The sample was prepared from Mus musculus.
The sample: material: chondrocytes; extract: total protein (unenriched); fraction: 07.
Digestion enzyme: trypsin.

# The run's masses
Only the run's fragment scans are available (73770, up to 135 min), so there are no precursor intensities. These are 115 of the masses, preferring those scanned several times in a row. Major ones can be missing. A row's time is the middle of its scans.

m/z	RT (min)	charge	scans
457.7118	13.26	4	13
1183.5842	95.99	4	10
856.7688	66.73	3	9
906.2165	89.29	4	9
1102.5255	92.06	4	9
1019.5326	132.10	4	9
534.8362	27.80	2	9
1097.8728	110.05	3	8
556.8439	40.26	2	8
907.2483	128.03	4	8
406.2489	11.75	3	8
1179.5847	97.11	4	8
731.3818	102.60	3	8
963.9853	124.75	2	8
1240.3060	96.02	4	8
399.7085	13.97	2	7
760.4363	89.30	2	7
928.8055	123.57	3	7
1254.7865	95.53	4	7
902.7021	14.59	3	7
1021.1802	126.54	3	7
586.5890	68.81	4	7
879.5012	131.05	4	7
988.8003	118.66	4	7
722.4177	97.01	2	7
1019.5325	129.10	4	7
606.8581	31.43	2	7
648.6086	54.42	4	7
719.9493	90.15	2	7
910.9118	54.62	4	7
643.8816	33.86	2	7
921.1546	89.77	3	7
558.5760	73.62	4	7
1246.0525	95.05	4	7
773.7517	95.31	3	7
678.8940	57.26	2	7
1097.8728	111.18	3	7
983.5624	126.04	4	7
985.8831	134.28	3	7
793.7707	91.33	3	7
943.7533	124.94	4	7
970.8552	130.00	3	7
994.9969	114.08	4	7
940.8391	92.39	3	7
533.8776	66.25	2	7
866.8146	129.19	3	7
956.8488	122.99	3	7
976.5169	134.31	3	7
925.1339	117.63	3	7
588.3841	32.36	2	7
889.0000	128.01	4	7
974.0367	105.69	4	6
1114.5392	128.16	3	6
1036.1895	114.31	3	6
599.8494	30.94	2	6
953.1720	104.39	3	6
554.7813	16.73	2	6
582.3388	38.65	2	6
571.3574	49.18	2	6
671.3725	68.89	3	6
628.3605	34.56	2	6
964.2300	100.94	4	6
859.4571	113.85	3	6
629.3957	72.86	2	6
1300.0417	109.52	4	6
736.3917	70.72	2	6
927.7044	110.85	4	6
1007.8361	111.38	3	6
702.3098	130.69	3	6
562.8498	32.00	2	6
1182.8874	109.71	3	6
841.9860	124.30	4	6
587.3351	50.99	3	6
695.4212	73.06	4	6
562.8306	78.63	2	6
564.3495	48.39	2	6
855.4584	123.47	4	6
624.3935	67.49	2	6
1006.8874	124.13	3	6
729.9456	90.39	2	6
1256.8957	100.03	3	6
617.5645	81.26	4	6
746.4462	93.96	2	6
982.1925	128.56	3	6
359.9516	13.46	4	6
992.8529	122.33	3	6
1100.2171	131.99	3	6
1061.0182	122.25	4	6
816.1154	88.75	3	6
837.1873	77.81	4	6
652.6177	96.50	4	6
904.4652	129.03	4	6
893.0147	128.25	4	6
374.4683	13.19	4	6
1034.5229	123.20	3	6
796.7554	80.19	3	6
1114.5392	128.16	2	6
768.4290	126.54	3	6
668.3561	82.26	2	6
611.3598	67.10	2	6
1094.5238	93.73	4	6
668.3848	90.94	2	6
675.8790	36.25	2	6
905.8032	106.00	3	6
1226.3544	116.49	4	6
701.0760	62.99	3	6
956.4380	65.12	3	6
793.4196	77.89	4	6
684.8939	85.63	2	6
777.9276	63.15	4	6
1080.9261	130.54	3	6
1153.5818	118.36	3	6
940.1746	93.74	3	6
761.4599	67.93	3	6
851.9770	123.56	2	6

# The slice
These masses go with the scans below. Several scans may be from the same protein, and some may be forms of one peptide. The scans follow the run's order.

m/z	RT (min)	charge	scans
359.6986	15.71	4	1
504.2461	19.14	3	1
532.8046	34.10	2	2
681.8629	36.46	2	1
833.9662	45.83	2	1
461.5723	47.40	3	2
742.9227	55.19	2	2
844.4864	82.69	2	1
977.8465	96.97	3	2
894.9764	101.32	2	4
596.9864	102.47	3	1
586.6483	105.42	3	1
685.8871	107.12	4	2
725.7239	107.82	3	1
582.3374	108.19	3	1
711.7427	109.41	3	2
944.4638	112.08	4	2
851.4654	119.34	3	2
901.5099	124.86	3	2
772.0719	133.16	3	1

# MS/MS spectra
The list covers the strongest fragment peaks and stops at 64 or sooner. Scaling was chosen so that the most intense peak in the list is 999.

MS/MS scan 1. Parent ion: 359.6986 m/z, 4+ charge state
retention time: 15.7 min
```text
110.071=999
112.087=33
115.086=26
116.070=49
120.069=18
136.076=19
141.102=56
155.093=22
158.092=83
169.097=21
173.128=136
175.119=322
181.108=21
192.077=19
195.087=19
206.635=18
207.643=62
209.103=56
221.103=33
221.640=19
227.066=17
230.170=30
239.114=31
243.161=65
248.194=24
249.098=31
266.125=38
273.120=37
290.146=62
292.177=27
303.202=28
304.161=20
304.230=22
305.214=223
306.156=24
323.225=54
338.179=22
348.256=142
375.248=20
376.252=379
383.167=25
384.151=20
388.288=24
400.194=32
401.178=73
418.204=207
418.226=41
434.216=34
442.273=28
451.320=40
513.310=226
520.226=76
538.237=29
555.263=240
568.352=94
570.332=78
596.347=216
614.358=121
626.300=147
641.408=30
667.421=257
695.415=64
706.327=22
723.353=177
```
Peptide call: [TMTpro]-AHTVPAHQDR (confidence 0.99)
Annotation: 110.071 = imm. H, 112.087 = imm. R-NH3, 141.102 = internal PA-CO, 158.092 = y1-NH3, 169.097 = internal PA, 175.119 = y1, 181.108 = internal AH-CO, 209.103 = internal AH, 221.103 = internal HT-H2O, 239.114 = internal HT, 266.125 = internal HQ, 273.120 = y2-NH3, 290.146 = y2, 305.214 = intact tag, 306.156 = internal PAH, 338.179 = internal HTV, 348.256 = a1, 376.252 = b1, 400.194 = y3-H2O, 401.178 = y3-NH3, 418.204 = y3, 434.216 = internal PAHQ, 513.310 = b2, 538.237 = y4-NH3, 555.263 = y4, 596.347 = b3-H2O, 614.358 = b3, 626.300 = y5, 695.415 = b4-H2O, 706.327 = y6-NH3, 723.353 = y6

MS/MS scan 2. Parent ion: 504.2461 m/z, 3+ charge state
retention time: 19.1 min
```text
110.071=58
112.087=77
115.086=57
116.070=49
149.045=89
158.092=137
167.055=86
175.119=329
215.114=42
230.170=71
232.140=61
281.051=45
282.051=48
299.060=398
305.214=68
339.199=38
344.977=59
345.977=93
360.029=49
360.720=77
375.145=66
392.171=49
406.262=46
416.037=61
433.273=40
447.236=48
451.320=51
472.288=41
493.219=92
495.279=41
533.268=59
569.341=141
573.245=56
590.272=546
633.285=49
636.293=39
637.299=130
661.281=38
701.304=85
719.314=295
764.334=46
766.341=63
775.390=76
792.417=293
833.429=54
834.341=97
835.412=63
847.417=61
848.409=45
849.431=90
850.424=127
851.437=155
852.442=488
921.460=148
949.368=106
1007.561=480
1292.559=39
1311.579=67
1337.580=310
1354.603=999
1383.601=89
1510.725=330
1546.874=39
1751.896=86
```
Peptide call: [TMTpro]-TRDDEPTC[Carbamidomethyl]GR (confidence 0.99)
Annotation: 112.087 = imm. R-NH3, 158.092 = y1-NH3, 175.119 = y1, 215.114 = y2-NH3, 232.140 = y2, 305.214 = intact tag, 339.199 = b3 2+, 375.145 = y3-NH3, 392.171 = y3, 406.262 = b1, 493.219 = y4, 573.245 = y5-NH3, 590.272 = y5, 701.304 = y6-H2O, 719.314 = y6, 775.390 = b4-NH3, 792.417 = b4, 834.341 = y7, 921.460 = b5, 949.368 = y8, 1510.725 = precursor

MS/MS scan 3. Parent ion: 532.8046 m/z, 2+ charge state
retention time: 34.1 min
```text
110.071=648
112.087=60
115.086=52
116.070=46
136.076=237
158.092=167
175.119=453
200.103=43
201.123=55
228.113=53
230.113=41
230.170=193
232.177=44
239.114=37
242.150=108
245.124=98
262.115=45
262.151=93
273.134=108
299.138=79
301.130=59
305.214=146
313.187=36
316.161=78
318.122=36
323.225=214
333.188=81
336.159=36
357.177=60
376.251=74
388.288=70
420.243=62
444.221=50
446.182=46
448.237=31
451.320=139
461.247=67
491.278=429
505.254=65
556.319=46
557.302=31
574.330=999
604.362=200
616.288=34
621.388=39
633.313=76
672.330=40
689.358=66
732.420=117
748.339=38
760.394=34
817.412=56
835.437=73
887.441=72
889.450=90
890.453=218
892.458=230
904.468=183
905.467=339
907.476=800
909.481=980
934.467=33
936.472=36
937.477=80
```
Peptide call: [TMTpro]-ADLQASR (confidence 0.99)
Annotation: 112.087 = imm. R-NH3, 158.092 = y1-NH3, 175.119 = y1, 245.124 = y2-NH3, 262.151 = y2, 305.214 = intact tag, 313.187 = internal LQA, 316.161 = y3-NH3, 333.188 = y3, 357.177 = internal DLQ, 376.251 = b1, 444.221 = y4-NH3, 461.247 = y4, 491.278 = b2, 556.319 = y5-H2O, 557.302 = y5-NH3, 574.330 = y5, 604.362 = b3, 672.330 = y6-NH3, 689.358 = y6, 732.420 = b4

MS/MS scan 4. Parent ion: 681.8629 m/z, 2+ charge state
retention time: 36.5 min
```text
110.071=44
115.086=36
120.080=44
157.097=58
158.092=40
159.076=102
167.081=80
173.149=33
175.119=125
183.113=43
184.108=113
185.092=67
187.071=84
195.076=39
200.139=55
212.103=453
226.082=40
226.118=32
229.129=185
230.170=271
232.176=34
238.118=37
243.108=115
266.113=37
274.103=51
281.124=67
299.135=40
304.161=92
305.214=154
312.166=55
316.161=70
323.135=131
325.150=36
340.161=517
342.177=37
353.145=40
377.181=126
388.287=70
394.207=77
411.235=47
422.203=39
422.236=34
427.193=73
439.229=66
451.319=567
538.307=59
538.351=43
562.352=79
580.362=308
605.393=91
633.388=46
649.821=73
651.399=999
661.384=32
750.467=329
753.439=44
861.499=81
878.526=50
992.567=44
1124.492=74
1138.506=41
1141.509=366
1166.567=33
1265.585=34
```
Peptide call: DASPNQVAEK[TMTpro] (confidence 0.99)
Annotation: 159.076 = a2, 187.071 = b2, 274.103 = b3, 281.124 = internal SPN-H2O, 299.135 = internal SPN, 305.214 = intact tag, 340.161 = internal PNQ, 342.177 = internal NQV, 353.145 = b4-H2O, 427.193 = internal SPNQ, 439.229 = internal PNQV, 451.319 = y1, 562.352 = y2-H2O, 580.362 = y2, 633.388 = y3-H2O, 651.399 = y3, 750.467 = y4, 861.499 = y5-NH3, 878.526 = y5, 992.567 = y6

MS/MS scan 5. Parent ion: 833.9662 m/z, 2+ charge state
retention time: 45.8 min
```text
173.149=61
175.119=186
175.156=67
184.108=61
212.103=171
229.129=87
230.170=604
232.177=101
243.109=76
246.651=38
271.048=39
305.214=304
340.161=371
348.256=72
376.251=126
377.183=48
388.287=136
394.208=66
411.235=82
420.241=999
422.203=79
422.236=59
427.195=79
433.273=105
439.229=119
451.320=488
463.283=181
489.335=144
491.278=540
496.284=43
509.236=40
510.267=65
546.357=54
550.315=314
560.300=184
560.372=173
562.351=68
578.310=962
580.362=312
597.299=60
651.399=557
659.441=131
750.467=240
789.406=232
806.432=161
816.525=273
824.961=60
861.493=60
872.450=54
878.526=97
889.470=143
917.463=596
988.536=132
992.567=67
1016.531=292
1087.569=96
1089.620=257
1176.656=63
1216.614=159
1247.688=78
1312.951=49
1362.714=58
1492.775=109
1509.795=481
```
Against scan 4, the neutral mass is about 304.21 Da heavier. Shared peaks include that scan's y1, y2, y3, y4, y5 and y6. Moved by the same mass: that scan's b2 to 491.278, b3 to 578.310.
Peptide call: [TMTpro]-DASPNQVAEK[TMTpro] (confidence 0.99)
Annotation: 184.108 = internal PN-CO, 212.103 = internal PN, 243.109 = internal NQ, 305.214 = intact tag, 340.161 = internal PNQ, 420.241 = b1, 427.195 = internal SPNQ, 439.229 = internal PNQV, 451.320 = y1, 463.283 = a2, 491.278 = b2, 510.267 = internal PNQVA, 550.315 = a3, 560.300 = b3-H2O, 562.351 = y2-H2O, 578.310 = b3, 580.362 = y2, 651.399 = y3, 750.467 = y4, 789.406 = b5, 824.961 = precursor-H2O 2+, 861.493 = y5-NH3, 878.526 = y5, 889.470 = a6, 917.463 = b6, 988.536 = a7, 992.567 = y6, 1016.531 = b7, 1087.569 = b8, 1089.620 = y7, 1176.656 = y8, 1216.614 = b9, 1247.688 = y9

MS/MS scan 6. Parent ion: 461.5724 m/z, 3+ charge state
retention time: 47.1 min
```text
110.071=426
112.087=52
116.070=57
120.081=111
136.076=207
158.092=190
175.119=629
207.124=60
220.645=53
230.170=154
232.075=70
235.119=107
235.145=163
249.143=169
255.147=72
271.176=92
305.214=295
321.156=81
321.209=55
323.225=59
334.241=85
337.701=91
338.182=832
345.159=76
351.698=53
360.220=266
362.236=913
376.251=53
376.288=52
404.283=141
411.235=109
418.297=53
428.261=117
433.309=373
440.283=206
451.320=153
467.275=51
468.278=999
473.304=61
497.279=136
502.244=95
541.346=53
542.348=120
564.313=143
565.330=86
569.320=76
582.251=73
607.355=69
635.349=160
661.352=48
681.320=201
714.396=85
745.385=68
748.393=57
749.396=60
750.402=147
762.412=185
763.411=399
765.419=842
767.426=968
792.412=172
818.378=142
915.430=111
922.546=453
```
Peptide call: [TMTpro]-YPHVEDYR (confidence 0.99)
Annotation: 110.071 = imm. H, 112.087 = imm. R-NH3, 136.076 = imm. Y, 158.092 = y1-NH3, 175.119 = y1, 305.214 = intact tag, 321.156 = y2-NH3, 338.182 = y2, 351.698 = b3 2+, 440.283 = a1, 468.278 = b1, 565.330 = b2, 582.251 = y4, 681.320 = y5, 818.378 = y6, 915.430 = y7

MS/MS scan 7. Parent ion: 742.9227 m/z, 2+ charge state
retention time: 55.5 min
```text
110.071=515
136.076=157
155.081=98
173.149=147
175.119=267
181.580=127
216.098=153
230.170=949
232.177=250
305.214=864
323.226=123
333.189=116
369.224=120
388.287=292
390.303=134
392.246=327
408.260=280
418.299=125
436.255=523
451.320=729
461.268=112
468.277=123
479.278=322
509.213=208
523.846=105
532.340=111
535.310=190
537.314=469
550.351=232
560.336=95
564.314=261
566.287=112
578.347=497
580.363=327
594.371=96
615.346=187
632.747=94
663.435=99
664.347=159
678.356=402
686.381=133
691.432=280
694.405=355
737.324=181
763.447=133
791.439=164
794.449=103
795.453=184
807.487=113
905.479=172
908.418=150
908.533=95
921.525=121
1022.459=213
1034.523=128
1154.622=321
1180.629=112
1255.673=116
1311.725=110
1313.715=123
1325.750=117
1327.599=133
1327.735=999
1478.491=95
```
Peptide call: [TMTpro]-MQNLNEK[TMTpro] (confidence 0.99)
Annotation: 305.214 = intact tag, 408.260 = a1, 436.255 = b1, 451.320 = y1, 461.268 = y5 2+, 564.314 = b2, 580.363 = y2, 678.356 = b3, 694.405 = y3, 763.447 = a4, 791.439 = b4, 807.487 = y4, 905.479 = b5, 921.525 = y5, 1034.523 = b6
Likely also present: [TMTpro]-SSVLTNEK[TMTpro] [z=2] - 479.278 = b2, 578.347 = b3, 691.432 = b4, 795.453 = y4, 908.533 = y5

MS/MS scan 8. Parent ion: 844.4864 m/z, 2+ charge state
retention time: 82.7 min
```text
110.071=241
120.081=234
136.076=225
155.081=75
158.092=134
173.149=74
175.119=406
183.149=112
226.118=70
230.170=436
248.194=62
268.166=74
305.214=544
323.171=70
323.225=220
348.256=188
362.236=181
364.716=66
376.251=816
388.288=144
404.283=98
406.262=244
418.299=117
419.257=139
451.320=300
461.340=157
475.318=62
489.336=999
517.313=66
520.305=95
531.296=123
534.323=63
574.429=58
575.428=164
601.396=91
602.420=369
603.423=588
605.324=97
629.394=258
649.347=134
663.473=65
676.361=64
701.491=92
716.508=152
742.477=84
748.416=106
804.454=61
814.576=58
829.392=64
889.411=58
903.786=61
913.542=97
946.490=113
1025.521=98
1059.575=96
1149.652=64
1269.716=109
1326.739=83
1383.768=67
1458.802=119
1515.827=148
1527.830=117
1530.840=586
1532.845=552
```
Peptide call: [TMTpro]-GGPILGNVTISAER (confidence 0.99)
Annotation: 158.092 = y1-NH3, 175.119 = y1, 305.214 = intact tag, 362.236 = b1, 419.257 = b2, 601.396 = a4, 629.394 = b4, 676.361 = y6, 742.477 = b5, 913.542 = b7, 946.490 = y9, 1059.575 = y10, 1269.716 = y12, 1326.739 = y13

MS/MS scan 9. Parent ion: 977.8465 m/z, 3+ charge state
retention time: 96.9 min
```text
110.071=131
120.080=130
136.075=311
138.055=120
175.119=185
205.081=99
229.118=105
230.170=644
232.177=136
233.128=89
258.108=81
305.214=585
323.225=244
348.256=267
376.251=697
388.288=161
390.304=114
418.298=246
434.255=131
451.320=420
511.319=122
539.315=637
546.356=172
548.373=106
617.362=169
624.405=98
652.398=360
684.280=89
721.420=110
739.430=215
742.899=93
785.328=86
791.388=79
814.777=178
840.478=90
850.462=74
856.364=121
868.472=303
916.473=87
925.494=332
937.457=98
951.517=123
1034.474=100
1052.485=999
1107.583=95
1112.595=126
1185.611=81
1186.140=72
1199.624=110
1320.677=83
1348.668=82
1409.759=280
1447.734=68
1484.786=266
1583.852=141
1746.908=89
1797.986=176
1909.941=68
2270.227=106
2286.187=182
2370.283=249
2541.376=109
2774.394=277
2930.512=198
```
Peptide call: none found

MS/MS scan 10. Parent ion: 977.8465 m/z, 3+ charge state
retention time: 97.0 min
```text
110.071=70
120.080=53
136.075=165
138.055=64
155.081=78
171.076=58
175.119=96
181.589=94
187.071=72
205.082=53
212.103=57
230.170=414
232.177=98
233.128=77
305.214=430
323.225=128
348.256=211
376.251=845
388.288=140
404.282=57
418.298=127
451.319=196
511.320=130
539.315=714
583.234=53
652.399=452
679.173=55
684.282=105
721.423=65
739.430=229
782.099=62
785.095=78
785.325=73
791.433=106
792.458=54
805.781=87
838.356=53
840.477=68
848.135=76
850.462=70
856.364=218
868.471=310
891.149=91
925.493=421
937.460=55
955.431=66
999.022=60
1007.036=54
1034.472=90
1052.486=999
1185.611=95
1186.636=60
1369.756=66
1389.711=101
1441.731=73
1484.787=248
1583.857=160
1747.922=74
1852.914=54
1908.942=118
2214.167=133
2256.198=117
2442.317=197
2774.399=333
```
Peptide call: [TMTpro]-AYLSEGPYYVK[TMTpro]PVATTAVEGAD, carrying a sodium ion in place of a proton (+21.982 Da) at an undetermined site (confidence 0.90)
Annotation: 136.075 = imm. Y, 155.081 = internal GP, 187.071 = y2-H2O, 205.082 = y2, 305.214 = intact tag, 348.256 = a1, 376.251 = b1, 511.320 = a2, 539.315 = b2, 583.234 = y6, 652.399 = b3, 684.282 = y7, 721.423 = b4-H2O, 739.430 = b4, 785.325 = y8, 838.356 = y9-H2O, 840.477 = a5, 850.462 = b5-H2O, 856.364 = y9, 868.471 = b5, 925.493 = b6, 955.431 = y10, 1034.472 = y11-H2O, 1052.486 = y11, 1185.611 = b8, 1484.787 = y12, 1583.857 = y13

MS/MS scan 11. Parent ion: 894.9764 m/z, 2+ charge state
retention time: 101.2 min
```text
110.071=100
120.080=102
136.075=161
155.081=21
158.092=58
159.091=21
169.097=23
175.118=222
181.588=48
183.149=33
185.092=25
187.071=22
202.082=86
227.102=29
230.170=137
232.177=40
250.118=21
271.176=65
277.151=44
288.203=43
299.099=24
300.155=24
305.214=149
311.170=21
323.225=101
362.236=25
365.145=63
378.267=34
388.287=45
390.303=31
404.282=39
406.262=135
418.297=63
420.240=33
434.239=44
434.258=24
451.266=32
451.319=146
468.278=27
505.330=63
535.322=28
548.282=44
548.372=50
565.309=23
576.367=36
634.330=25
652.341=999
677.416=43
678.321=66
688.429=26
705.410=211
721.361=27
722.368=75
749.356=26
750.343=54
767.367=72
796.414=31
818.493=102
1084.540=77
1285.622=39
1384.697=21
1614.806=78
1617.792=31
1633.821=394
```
Peptide call: [TMTpro]-TVAEIFGN[Deamidated]SNYLR (confidence 0.99)
Annotation: 120.080 = imm. F, 136.075 = imm. Y, 158.092 = y1-NH3, 175.118 = y1, 202.082 = internal SN, 271.176 = y2-NH3, 288.203 = y2, 300.155 = internal VAE, 305.214 = intact tag, 365.145 = internal SNY, 378.267 = a1, 406.262 = b1, 434.239 = y3-NH3, 451.266 = y3, 505.330 = b2, 548.282 = y4-NH3, 548.372 = a3, 565.309 = y4, 576.367 = b3, 634.330 = y5-H2O, 652.341 = y5, 677.416 = a4, 705.410 = b4, 749.356 = y6-H2O, 750.343 = y6-NH3, 767.367 = y6, 818.493 = b5, 1084.540 = y9

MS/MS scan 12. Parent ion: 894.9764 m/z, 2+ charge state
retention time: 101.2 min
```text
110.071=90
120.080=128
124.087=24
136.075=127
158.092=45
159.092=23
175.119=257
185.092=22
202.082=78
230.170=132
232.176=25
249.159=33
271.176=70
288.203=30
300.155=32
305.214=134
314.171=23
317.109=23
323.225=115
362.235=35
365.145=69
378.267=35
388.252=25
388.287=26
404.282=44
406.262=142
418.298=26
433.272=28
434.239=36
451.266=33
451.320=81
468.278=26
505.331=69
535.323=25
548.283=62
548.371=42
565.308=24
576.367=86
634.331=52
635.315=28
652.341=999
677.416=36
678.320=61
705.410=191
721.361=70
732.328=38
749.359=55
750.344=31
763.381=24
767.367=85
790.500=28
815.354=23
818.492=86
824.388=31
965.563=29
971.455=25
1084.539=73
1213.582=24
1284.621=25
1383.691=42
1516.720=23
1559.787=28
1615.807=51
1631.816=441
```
Same precursor as scan 11 and at about the same time. Shared peaks include scan 11's b5, y1, y2, y3, y4, y5, y6 and y9.
Peptide call: [TMTpro]-TVAEIFGN[Deamidated]SNYLR (confidence 0.99)
Annotation: 120.080 = imm. F, 136.075 = imm. Y, 158.092 = y1-NH3, 175.119 = y1, 202.082 = internal SN, 271.176 = y2-NH3, 288.203 = y2, 300.155 = internal VAE, 305.214 = intact tag, 314.171 = internal AEI, 317.109 = internal N[Deamidated]SN, 365.145 = internal SNY, 378.267 = a1, 406.262 = b1, 434.239 = y3-NH3, 451.266 = y3, 505.331 = b2, 548.283 = y4-NH3, 548.371 = a3, 565.308 = y4, 576.367 = b3, 634.331 = y5-H2O, 635.315 = y5-NH3, 652.341 = y5, 677.416 = a4, 705.410 = b4, 749.359 = y6-H2O, 750.344 = y6-NH3, 767.367 = y6, 790.500 = a5, 818.492 = b5, 824.388 = y7, 965.563 = b6, 971.455 = y8, 1084.539 = y9, 1213.582 = y10, 1284.621 = y11, 1383.691 = y12

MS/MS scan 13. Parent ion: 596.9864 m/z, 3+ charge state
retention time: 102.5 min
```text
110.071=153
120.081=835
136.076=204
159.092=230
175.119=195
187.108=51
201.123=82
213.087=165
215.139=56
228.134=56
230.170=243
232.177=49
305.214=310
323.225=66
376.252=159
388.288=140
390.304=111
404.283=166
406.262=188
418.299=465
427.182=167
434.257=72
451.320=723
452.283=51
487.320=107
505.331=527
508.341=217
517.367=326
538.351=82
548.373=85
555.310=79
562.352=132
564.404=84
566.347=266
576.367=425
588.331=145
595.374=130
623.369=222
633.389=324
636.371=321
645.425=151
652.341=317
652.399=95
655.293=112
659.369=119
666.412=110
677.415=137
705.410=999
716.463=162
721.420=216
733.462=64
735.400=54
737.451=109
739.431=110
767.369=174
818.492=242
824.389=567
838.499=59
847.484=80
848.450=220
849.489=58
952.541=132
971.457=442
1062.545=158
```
The same neutral mass as scan 11, at another charge. Shared peaks include that scan's b1, b2, b3, b4, b5, y1, y5 and y6.
Peptide call: [TMTpro]-TVAEIFGN[Deamidated]SNYLR (confidence 0.98)
Annotation: 120.081 = imm. F, 136.076 = imm. Y, 175.119 = y1, 305.214 = intact tag, 406.262 = b1, 487.320 = b2-H2O, 505.331 = b2, 548.373 = a3, 576.367 = b3, 652.341 = y5, 677.415 = a4, 705.410 = b4, 767.369 = y6, 818.492 = b5, 824.389 = y7, 971.457 = y8

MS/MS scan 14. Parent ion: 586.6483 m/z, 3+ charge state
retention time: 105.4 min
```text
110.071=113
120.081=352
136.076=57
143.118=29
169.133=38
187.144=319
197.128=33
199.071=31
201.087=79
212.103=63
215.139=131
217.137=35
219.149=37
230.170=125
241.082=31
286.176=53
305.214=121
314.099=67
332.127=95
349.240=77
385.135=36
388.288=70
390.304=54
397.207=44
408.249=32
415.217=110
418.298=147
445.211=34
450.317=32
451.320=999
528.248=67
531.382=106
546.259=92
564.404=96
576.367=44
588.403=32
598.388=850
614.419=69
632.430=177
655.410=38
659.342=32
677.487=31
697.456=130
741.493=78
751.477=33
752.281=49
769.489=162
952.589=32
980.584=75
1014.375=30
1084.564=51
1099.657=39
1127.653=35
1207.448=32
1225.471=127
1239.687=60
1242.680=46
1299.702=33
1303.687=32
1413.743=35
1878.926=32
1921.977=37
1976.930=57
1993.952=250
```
Peptide call: TLAEMIDDTAVFK[TMTpro] (confidence 0.99)
Annotation: 120.081 = imm. F, 187.144 = a2, 197.128 = b2-H2O, 201.087 = internal AE, 215.139 = b2, 286.176 = b3, 305.214 = intact tag, 332.127 = internal AEM, 397.207 = b4-H2O, 415.217 = b4, 445.211 = internal LAEM, 451.320 = y1, 528.248 = b5-H2O, 546.259 = b5, 598.388 = y2, 659.342 = b6, 697.456 = y3

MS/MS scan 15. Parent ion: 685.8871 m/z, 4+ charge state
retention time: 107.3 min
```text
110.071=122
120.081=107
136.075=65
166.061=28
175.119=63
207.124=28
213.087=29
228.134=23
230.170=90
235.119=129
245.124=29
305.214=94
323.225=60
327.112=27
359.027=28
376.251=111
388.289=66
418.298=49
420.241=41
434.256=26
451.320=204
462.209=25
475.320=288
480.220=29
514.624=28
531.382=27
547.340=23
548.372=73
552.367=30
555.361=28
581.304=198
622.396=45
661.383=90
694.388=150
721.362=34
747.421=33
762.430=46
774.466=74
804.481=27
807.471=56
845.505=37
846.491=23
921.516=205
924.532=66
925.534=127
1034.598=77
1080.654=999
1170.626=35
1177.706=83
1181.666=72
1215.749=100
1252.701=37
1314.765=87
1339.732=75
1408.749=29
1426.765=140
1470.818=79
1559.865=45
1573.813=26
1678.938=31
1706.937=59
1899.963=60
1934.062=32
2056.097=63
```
Peptide call: [TMTpro]-DLK[TMTpro]DPHSSAFLNLIGYVSR (confidence 0.99)
Annotation: 110.071 = imm. H, 120.081 = imm. F, 136.075 = imm. Y, 175.119 = y1, 207.124 = internal PH-CO, 213.087 = internal DP, 228.134 = internal LN, 235.119 = internal PH, 245.124 = y2-NH3, 305.214 = intact tag, 420.241 = b1, 480.220 = internal PHSSA, 581.304 = y5, 694.388 = y6, 807.471 = y7, 921.516 = y8, 1034.598 = y9, 1080.654 = b4, 1177.706 = b5, 1181.666 = y10, 1252.701 = y11, 1314.765 = b6, 1339.732 = y12, 1408.749 = y13-H2O, 1426.765 = y13, 1470.818 = b8-H2O, 1559.865 = b9, 1678.938 = a10, 1706.937 = b10, 1934.062 = b12

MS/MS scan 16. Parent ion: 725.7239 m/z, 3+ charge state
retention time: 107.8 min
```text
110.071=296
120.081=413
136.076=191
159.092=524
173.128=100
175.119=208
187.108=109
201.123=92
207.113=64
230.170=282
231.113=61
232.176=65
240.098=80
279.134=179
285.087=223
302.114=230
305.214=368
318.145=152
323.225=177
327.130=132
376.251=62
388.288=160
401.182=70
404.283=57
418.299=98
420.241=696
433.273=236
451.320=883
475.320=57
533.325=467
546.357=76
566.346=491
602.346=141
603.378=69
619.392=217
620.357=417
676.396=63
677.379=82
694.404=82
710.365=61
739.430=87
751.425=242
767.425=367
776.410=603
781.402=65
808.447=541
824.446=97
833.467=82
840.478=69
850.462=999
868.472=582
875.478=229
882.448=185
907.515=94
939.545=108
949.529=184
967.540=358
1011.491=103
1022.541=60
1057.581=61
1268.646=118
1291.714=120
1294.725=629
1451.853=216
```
Peptide call: [TMTpro]-N[Deamidated]ISFTVWDVGGQDK[TMTpro] (confidence 0.99)
Annotation: 120.081 = imm. F, 159.092 = imm. W, 173.128 = internal IS-CO, 201.123 = internal IS, 302.114 = internal WD, 305.214 = intact tag, 401.182 = internal VWD, 420.241 = b1, 451.320 = y1, 533.325 = b2, 566.346 = y2, 602.346 = b3-H2O, 620.357 = b3, 676.396 = y3-H2O, 677.379 = y3-NH3, 694.404 = y3, 739.430 = a4, 751.425 = y4, 767.425 = b4, 808.447 = y5, 840.478 = a5, 850.462 = b5-H2O, 868.472 = b5, 907.515 = y6, 939.545 = a6, 949.529 = b6-H2O, 967.540 = b6, 1022.541 = y7, 1268.646 = b8

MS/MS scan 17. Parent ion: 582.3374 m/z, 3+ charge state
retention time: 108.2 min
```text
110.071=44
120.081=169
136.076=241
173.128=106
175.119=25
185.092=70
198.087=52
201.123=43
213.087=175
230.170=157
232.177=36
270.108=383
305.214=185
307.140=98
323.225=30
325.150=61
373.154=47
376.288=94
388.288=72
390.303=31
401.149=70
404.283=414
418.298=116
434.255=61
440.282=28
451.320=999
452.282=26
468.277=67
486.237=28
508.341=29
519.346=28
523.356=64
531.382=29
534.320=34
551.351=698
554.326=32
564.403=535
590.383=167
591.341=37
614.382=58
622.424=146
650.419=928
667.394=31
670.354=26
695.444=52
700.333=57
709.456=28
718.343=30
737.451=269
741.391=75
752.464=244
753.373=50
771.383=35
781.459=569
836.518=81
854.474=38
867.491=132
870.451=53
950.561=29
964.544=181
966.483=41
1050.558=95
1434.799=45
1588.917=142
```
Peptide call: [TMTpro]-VFVMPN[Deamidated]GMLK[TMTpro] (confidence 0.99)
Annotation: 120.081 = imm. F, 185.092 = internal PN[Deamidated]-CO, 213.087 = internal PN[Deamidated], 270.108 = internal PN[Deamidated]G, 305.214 = intact tag, 376.288 = a1, 401.149 = internal MPN[Deamidated]G, 404.283 = b1, 451.320 = y1, 523.356 = a2, 551.351 = b2, 564.403 = y2, 622.424 = a3, 650.419 = b3, 695.444 = y3, 752.464 = y4, 781.459 = b4, 867.491 = y5, 964.544 = y6, 1050.558 = b7

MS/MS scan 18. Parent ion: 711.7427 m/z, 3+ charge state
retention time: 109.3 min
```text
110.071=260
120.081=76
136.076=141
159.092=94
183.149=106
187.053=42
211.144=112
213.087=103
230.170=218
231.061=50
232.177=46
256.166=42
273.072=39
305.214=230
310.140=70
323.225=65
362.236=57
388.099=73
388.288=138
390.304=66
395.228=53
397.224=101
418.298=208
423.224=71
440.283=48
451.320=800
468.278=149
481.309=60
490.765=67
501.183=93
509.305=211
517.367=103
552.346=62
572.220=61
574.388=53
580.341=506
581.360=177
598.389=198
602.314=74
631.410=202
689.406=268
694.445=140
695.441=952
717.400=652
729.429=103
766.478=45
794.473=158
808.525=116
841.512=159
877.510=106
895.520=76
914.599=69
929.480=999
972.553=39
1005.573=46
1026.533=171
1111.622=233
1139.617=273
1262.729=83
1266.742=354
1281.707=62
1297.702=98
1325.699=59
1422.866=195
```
Peptide call: [TMTpro]-GFAHPDPLWIPFK[TMTpro] (confidence 0.99)
Annotation: 110.071 = imm. H, 120.081 = imm. F, 159.092 = imm. W, 183.149 = internal PL-CO, 211.144 = internal PL, 213.087 = internal PD, 305.214 = intact tag, 310.140 = internal PDP, 362.236 = b1, 397.224 = internal PLW, 423.224 = internal PDPL, 451.320 = y1, 481.309 = a2, 509.305 = b2, 552.346 = a3, 580.341 = b3, 581.360 = y2-NH3, 598.389 = y2, 689.406 = a4, 695.441 = y3, 717.400 = b4, 808.525 = y4, 929.480 = b6, 1026.533 = b7, 1111.622 = a8, 1139.617 = b8, 1297.702 = a9, 1325.699 = b9

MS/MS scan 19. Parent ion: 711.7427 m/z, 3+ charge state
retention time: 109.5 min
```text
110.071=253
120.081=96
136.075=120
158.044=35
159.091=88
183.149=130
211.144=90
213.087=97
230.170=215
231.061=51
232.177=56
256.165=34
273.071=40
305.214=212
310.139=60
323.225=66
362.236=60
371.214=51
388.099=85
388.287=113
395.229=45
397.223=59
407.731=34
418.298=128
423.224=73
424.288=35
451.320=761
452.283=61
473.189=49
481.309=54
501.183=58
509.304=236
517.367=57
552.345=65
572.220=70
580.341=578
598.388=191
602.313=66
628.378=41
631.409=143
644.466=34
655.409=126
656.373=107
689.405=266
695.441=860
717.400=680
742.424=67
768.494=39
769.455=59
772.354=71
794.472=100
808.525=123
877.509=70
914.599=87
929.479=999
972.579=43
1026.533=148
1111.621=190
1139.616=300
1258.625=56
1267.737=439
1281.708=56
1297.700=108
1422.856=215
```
The same precursor as scan 18 and at about the same time. The peaks in common include that scan's b4, b6, b7, b8, y1, y2, y3 and y4.
Peptide call: [TMTpro]-GFAHPDPLWIPFK[TMTpro] (confidence 0.99)
Annotation: 110.071 = imm. H, 120.081 = imm. F, 159.091 = imm. W, 183.149 = internal PL-CO, 211.144 = internal PL, 213.087 = internal PD, 305.214 = intact tag, 310.139 = internal PDP, 362.236 = b1, 397.223 = internal PLW, 407.731 = b5 2+, 423.224 = internal PDPL, 451.320 = y1, 481.309 = a2, 509.304 = b2, 552.345 = a3, 580.341 = b3, 598.388 = y2, 689.405 = a4, 695.441 = y3, 717.400 = b4, 808.525 = y4, 929.479 = b6, 1026.533 = b7, 1111.621 = a8, 1139.616 = b8

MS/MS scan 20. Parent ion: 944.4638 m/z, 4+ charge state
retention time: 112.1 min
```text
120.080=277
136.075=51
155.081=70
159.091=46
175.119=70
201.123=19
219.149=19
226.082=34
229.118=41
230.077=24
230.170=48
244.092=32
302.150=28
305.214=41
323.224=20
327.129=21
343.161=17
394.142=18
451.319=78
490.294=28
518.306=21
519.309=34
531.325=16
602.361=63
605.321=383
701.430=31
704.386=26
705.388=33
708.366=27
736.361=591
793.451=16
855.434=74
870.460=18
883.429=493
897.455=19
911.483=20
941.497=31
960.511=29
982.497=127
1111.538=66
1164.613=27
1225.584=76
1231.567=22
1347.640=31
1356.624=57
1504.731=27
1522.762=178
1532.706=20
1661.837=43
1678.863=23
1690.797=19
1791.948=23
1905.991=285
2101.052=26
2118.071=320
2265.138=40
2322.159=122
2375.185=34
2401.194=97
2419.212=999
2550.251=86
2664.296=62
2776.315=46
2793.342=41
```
Peptide call: [TMTpro]-GGADMFVENMPGFPDNIRPSSSGGYWVAAATIR (confidence 0.99)
Annotation: 120.080 = imm. F, 136.075 = imm. Y, 155.081 = internal PG, 159.091 = imm. W, 175.119 = y1, 201.123 = internal VE-CO, 226.082 = internal EN-H2O, 229.118 = internal VE, 230.077 = internal DN, 244.092 = internal EN, 302.150 = internal PGF, 305.214 = intact tag, 327.129 = internal PDN, 343.161 = internal VEN, 394.142 = internal DMF, 490.294 = b3, 531.325 = y5, 602.361 = y6, 605.321 = b4, 701.430 = y7, 708.366 = a5, 736.361 = b5, 855.434 = a6, 883.429 = b6, 982.497 = b7, 1111.538 = b8, 1164.613 = y11, 1225.584 = b9, 1356.624 = b10, 1522.762 = y15, 1661.837 = y16-NH3, 1678.863 = y16, 1791.948 = y17, 1905.991 = y18, 2101.052 = y20-NH3, 2118.071 = y20, 2265.138 = y21, 2322.159 = y22, 2401.194 = y23-H2O, 2419.212 = y23, 2550.251 = y24, 2664.296 = y25, 2776.315 = y26-NH3, 2793.342 = y26

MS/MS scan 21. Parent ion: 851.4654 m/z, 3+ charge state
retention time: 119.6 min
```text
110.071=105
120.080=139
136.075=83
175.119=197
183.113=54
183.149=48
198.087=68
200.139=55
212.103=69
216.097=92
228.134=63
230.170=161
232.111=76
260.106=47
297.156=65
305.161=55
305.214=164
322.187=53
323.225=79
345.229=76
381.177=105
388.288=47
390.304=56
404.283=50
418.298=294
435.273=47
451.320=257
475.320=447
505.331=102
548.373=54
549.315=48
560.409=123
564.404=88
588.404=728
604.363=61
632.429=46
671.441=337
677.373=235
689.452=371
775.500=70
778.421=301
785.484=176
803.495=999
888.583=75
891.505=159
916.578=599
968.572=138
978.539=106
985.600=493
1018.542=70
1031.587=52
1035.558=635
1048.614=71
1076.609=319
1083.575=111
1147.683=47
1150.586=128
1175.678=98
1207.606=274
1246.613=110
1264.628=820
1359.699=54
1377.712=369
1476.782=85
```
Peptide call: [TMTpro]-LGITNLC[Carbamidomethyl]VIGGDGSLTGANLFR (confidence 0.99)
Annotation: 120.080 = imm. F, 175.119 = y1, 198.087 = internal TN-H2O, 200.139 = internal NL-CO, 216.097 = internal TN, 228.134 = internal NL, 232.111 = internal C[Carbamidomethyl]V-CO, 260.106 = internal C[Carbamidomethyl]V, 305.161 = y2-NH3, 305.214 = intact tag, 322.187 = y2, 390.304 = a1, 418.298 = b1, 435.273 = y3, 475.320 = b2, 549.315 = y4, 560.409 = a3, 588.404 = b3, 671.441 = b4-H2O, 677.373 = y6, 689.452 = b4, 775.500 = a5, 778.421 = y7, 785.484 = b5-H2O, 803.495 = b5, 888.583 = a6, 891.505 = y8, 916.578 = b6, 978.539 = y9, 1035.558 = y10, 1048.614 = a7, 1076.609 = b7, 1147.683 = a8, 1150.586 = y11, 1175.678 = b8, 1207.606 = y12, 1246.613 = y13-H2O, 1264.628 = y13, 1359.699 = y14-H2O, 1377.712 = y14, 1476.782 = y15

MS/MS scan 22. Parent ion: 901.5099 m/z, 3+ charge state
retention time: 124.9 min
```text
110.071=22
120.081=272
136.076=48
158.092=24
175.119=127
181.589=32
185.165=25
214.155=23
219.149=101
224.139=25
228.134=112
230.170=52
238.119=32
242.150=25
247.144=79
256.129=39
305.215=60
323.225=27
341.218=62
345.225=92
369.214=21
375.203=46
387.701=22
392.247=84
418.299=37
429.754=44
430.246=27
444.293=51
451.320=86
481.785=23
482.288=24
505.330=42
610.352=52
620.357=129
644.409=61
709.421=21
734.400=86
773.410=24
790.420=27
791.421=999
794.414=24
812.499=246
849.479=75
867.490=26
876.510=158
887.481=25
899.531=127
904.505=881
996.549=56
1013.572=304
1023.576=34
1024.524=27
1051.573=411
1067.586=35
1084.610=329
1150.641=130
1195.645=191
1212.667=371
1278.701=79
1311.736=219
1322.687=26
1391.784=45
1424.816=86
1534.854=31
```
Peptide call: [TMTpro]-SIDNGIFVQLVQANSPASLVGLR (confidence 0.99)
Annotation: 120.081 = imm. F, 158.092 = y1-NH3, 175.119 = y1, 214.155 = internal QL-CO, 219.149 = internal FV-CO, 228.134 = internal VQ, 238.119 = internal SPA-H2O, 242.150 = internal QL, 247.144 = internal FV, 256.129 = internal SPA, 305.215 = intact tag, 341.218 = internal VQL, 345.225 = y3, 369.214 = internal PASL, 375.203 = internal FVQ, 392.247 = b1, 444.293 = y4, 505.330 = b2, 620.357 = b3, 644.409 = y6, 734.400 = b4, 773.410 = b5-H2O, 791.421 = b5, 812.499 = y8, 876.510 = a6, 887.481 = b6-NH3, 899.531 = y9, 904.505 = b6, 996.549 = y10-NH3, 1013.572 = y10, 1023.576 = a7, 1051.573 = b7, 1067.586 = y11-NH3, 1084.610 = y11, 1150.641 = b8, 1195.645 = y12-NH3, 1212.667 = y12, 1278.701 = b9, 1311.736 = y13, 1391.784 = b10, 1424.816 = y14

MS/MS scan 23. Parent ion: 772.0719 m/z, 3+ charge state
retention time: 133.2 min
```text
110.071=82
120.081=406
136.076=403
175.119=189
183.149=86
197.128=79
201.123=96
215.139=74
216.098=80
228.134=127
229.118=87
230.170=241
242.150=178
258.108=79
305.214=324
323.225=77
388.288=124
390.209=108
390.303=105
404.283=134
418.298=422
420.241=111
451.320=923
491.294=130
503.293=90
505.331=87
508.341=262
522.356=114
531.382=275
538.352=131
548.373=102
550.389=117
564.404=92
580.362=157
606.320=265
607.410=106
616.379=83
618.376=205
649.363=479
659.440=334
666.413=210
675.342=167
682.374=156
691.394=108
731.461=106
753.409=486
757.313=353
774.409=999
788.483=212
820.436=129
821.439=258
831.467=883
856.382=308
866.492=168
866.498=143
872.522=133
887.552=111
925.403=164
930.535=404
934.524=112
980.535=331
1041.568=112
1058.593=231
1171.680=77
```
Peptide call: [TMTpro]-WDC[Trioxidation]VSSILQVGGTIIGSAR (confidence 0.90)
Annotation: 175.119 = y1, 216.098 = internal GGT, 305.214 = intact tag, 390.209 = y4, 491.294 = b1, 503.293 = y5, 606.320 = b2, 616.379 = y6, 757.313 = b3, 831.467 = y9, 856.382 = b4, 925.403 = b5-H2O, 930.535 = y10, 1041.568 = y11-NH3, 1058.593 = y11, 1171.680 = y12

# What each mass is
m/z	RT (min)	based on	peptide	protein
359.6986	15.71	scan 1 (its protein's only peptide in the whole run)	[TMTpro]-AHTVPAHQDR	Hccs (rests on one peptide)
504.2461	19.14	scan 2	[TMTpro]-TRDDEPTC[Carbamidomethyl]GR	Apmap
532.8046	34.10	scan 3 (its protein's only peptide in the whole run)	[TMTpro]-ADLQASR	Maco1 (rests on one peptide)
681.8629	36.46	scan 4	DASPNQVAEK[TMTpro]	Emc8
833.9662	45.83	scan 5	[TMTpro]-DASPNQVAEK[TMTpro]	Emc8
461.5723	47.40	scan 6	[TMTpro]-YPHVEDYR	Psme3
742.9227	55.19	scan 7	[TMTpro]-MQNLNEK[TMTpro]	Ikbip
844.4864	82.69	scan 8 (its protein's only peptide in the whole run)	[TMTpro]-GGPILGNVTISAER	Mzt2 (rests on one peptide)
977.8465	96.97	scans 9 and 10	[TMTpro]-AYLSEGPYYVK[TMTpro]PVATTAVEGAD, carrying a sodium ion in place of a proton (+21.982 Da) at an undetermined site	Psmd5
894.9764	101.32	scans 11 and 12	[TMTpro]-TVAEIFGN[Deamidated]SNYLR	Psmd5
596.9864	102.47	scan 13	[TMTpro]-TVAEIFGN[Deamidated]SNYLR	Psmd5
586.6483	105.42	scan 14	TLAEMIDDTAVFK[TMTpro]	Ikbip
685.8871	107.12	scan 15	[TMTpro]-DLK[TMTpro]DPHSSAFLNLIGYVSR	Blvra
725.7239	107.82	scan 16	[TMTpro]-N[Deamidated]ISFTVWDVGGQDK[TMTpro]	Arf1 (or a close relative)
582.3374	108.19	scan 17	[TMTpro]-VFVMPN[Deamidated]GMLK[TMTpro]	Psme3
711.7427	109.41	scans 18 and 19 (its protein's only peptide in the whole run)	[TMTpro]-GFAHPDPLWIPFK[TMTpro]	Ncapd2 (rests on one peptide)
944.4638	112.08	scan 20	[TMTpro]-GGADMFVENMPGFPDNIRPSSSGGYWVAAATIR	Apmap
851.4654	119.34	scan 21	[TMTpro]-LGITNLC[Carbamidomethyl]VIGGDGSLTGANLFR	Pfkp
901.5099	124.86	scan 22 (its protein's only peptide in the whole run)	[TMTpro]-SIDNGIFVQLVQANSPASLVGLR	Sdcbp (rests on one peptide)
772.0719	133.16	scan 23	[TMTpro]-WDC[Trioxidation]VSSILQVGGTIIGSAR	Pfkp

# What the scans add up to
- Scans 2 and 20: 2 peptides of Adipocyte plasma membrane-associated protein (Apmap, Q9D7N9). These scans cover residues 141-150 and 291-323 of its 415 residues.
- Scans 6 and 17: 2 peptides of Proteasome activator complex subunit 3 (Psme3, P61290). These scans cover residues 101-110 and 196-203 of its 254 residues.
- Scans 7 and 14: 2 peptides of Inhibitor of nuclear factor kappa-B kinase-interacting protein (Ikbip, Q9DBZ1). These scans cover residues 142-148 and 159-171 of its 373 residues.
- Scans 10, 11, 12 and 13: 2 peptides of 26S proteasome non-ATPase regulatory subunit 5 (Psmd5, Q8BJY1). These scans cover residues 468-480 and 483-504 of its 504 residues.
- Scans 21 and 23: 2 peptides of ATP-dependent 6-phosphofructokinase, platelet type (Pfkp, Q9WUA3). These scans cover residues 78-96 and 116-137 of its 784 residues.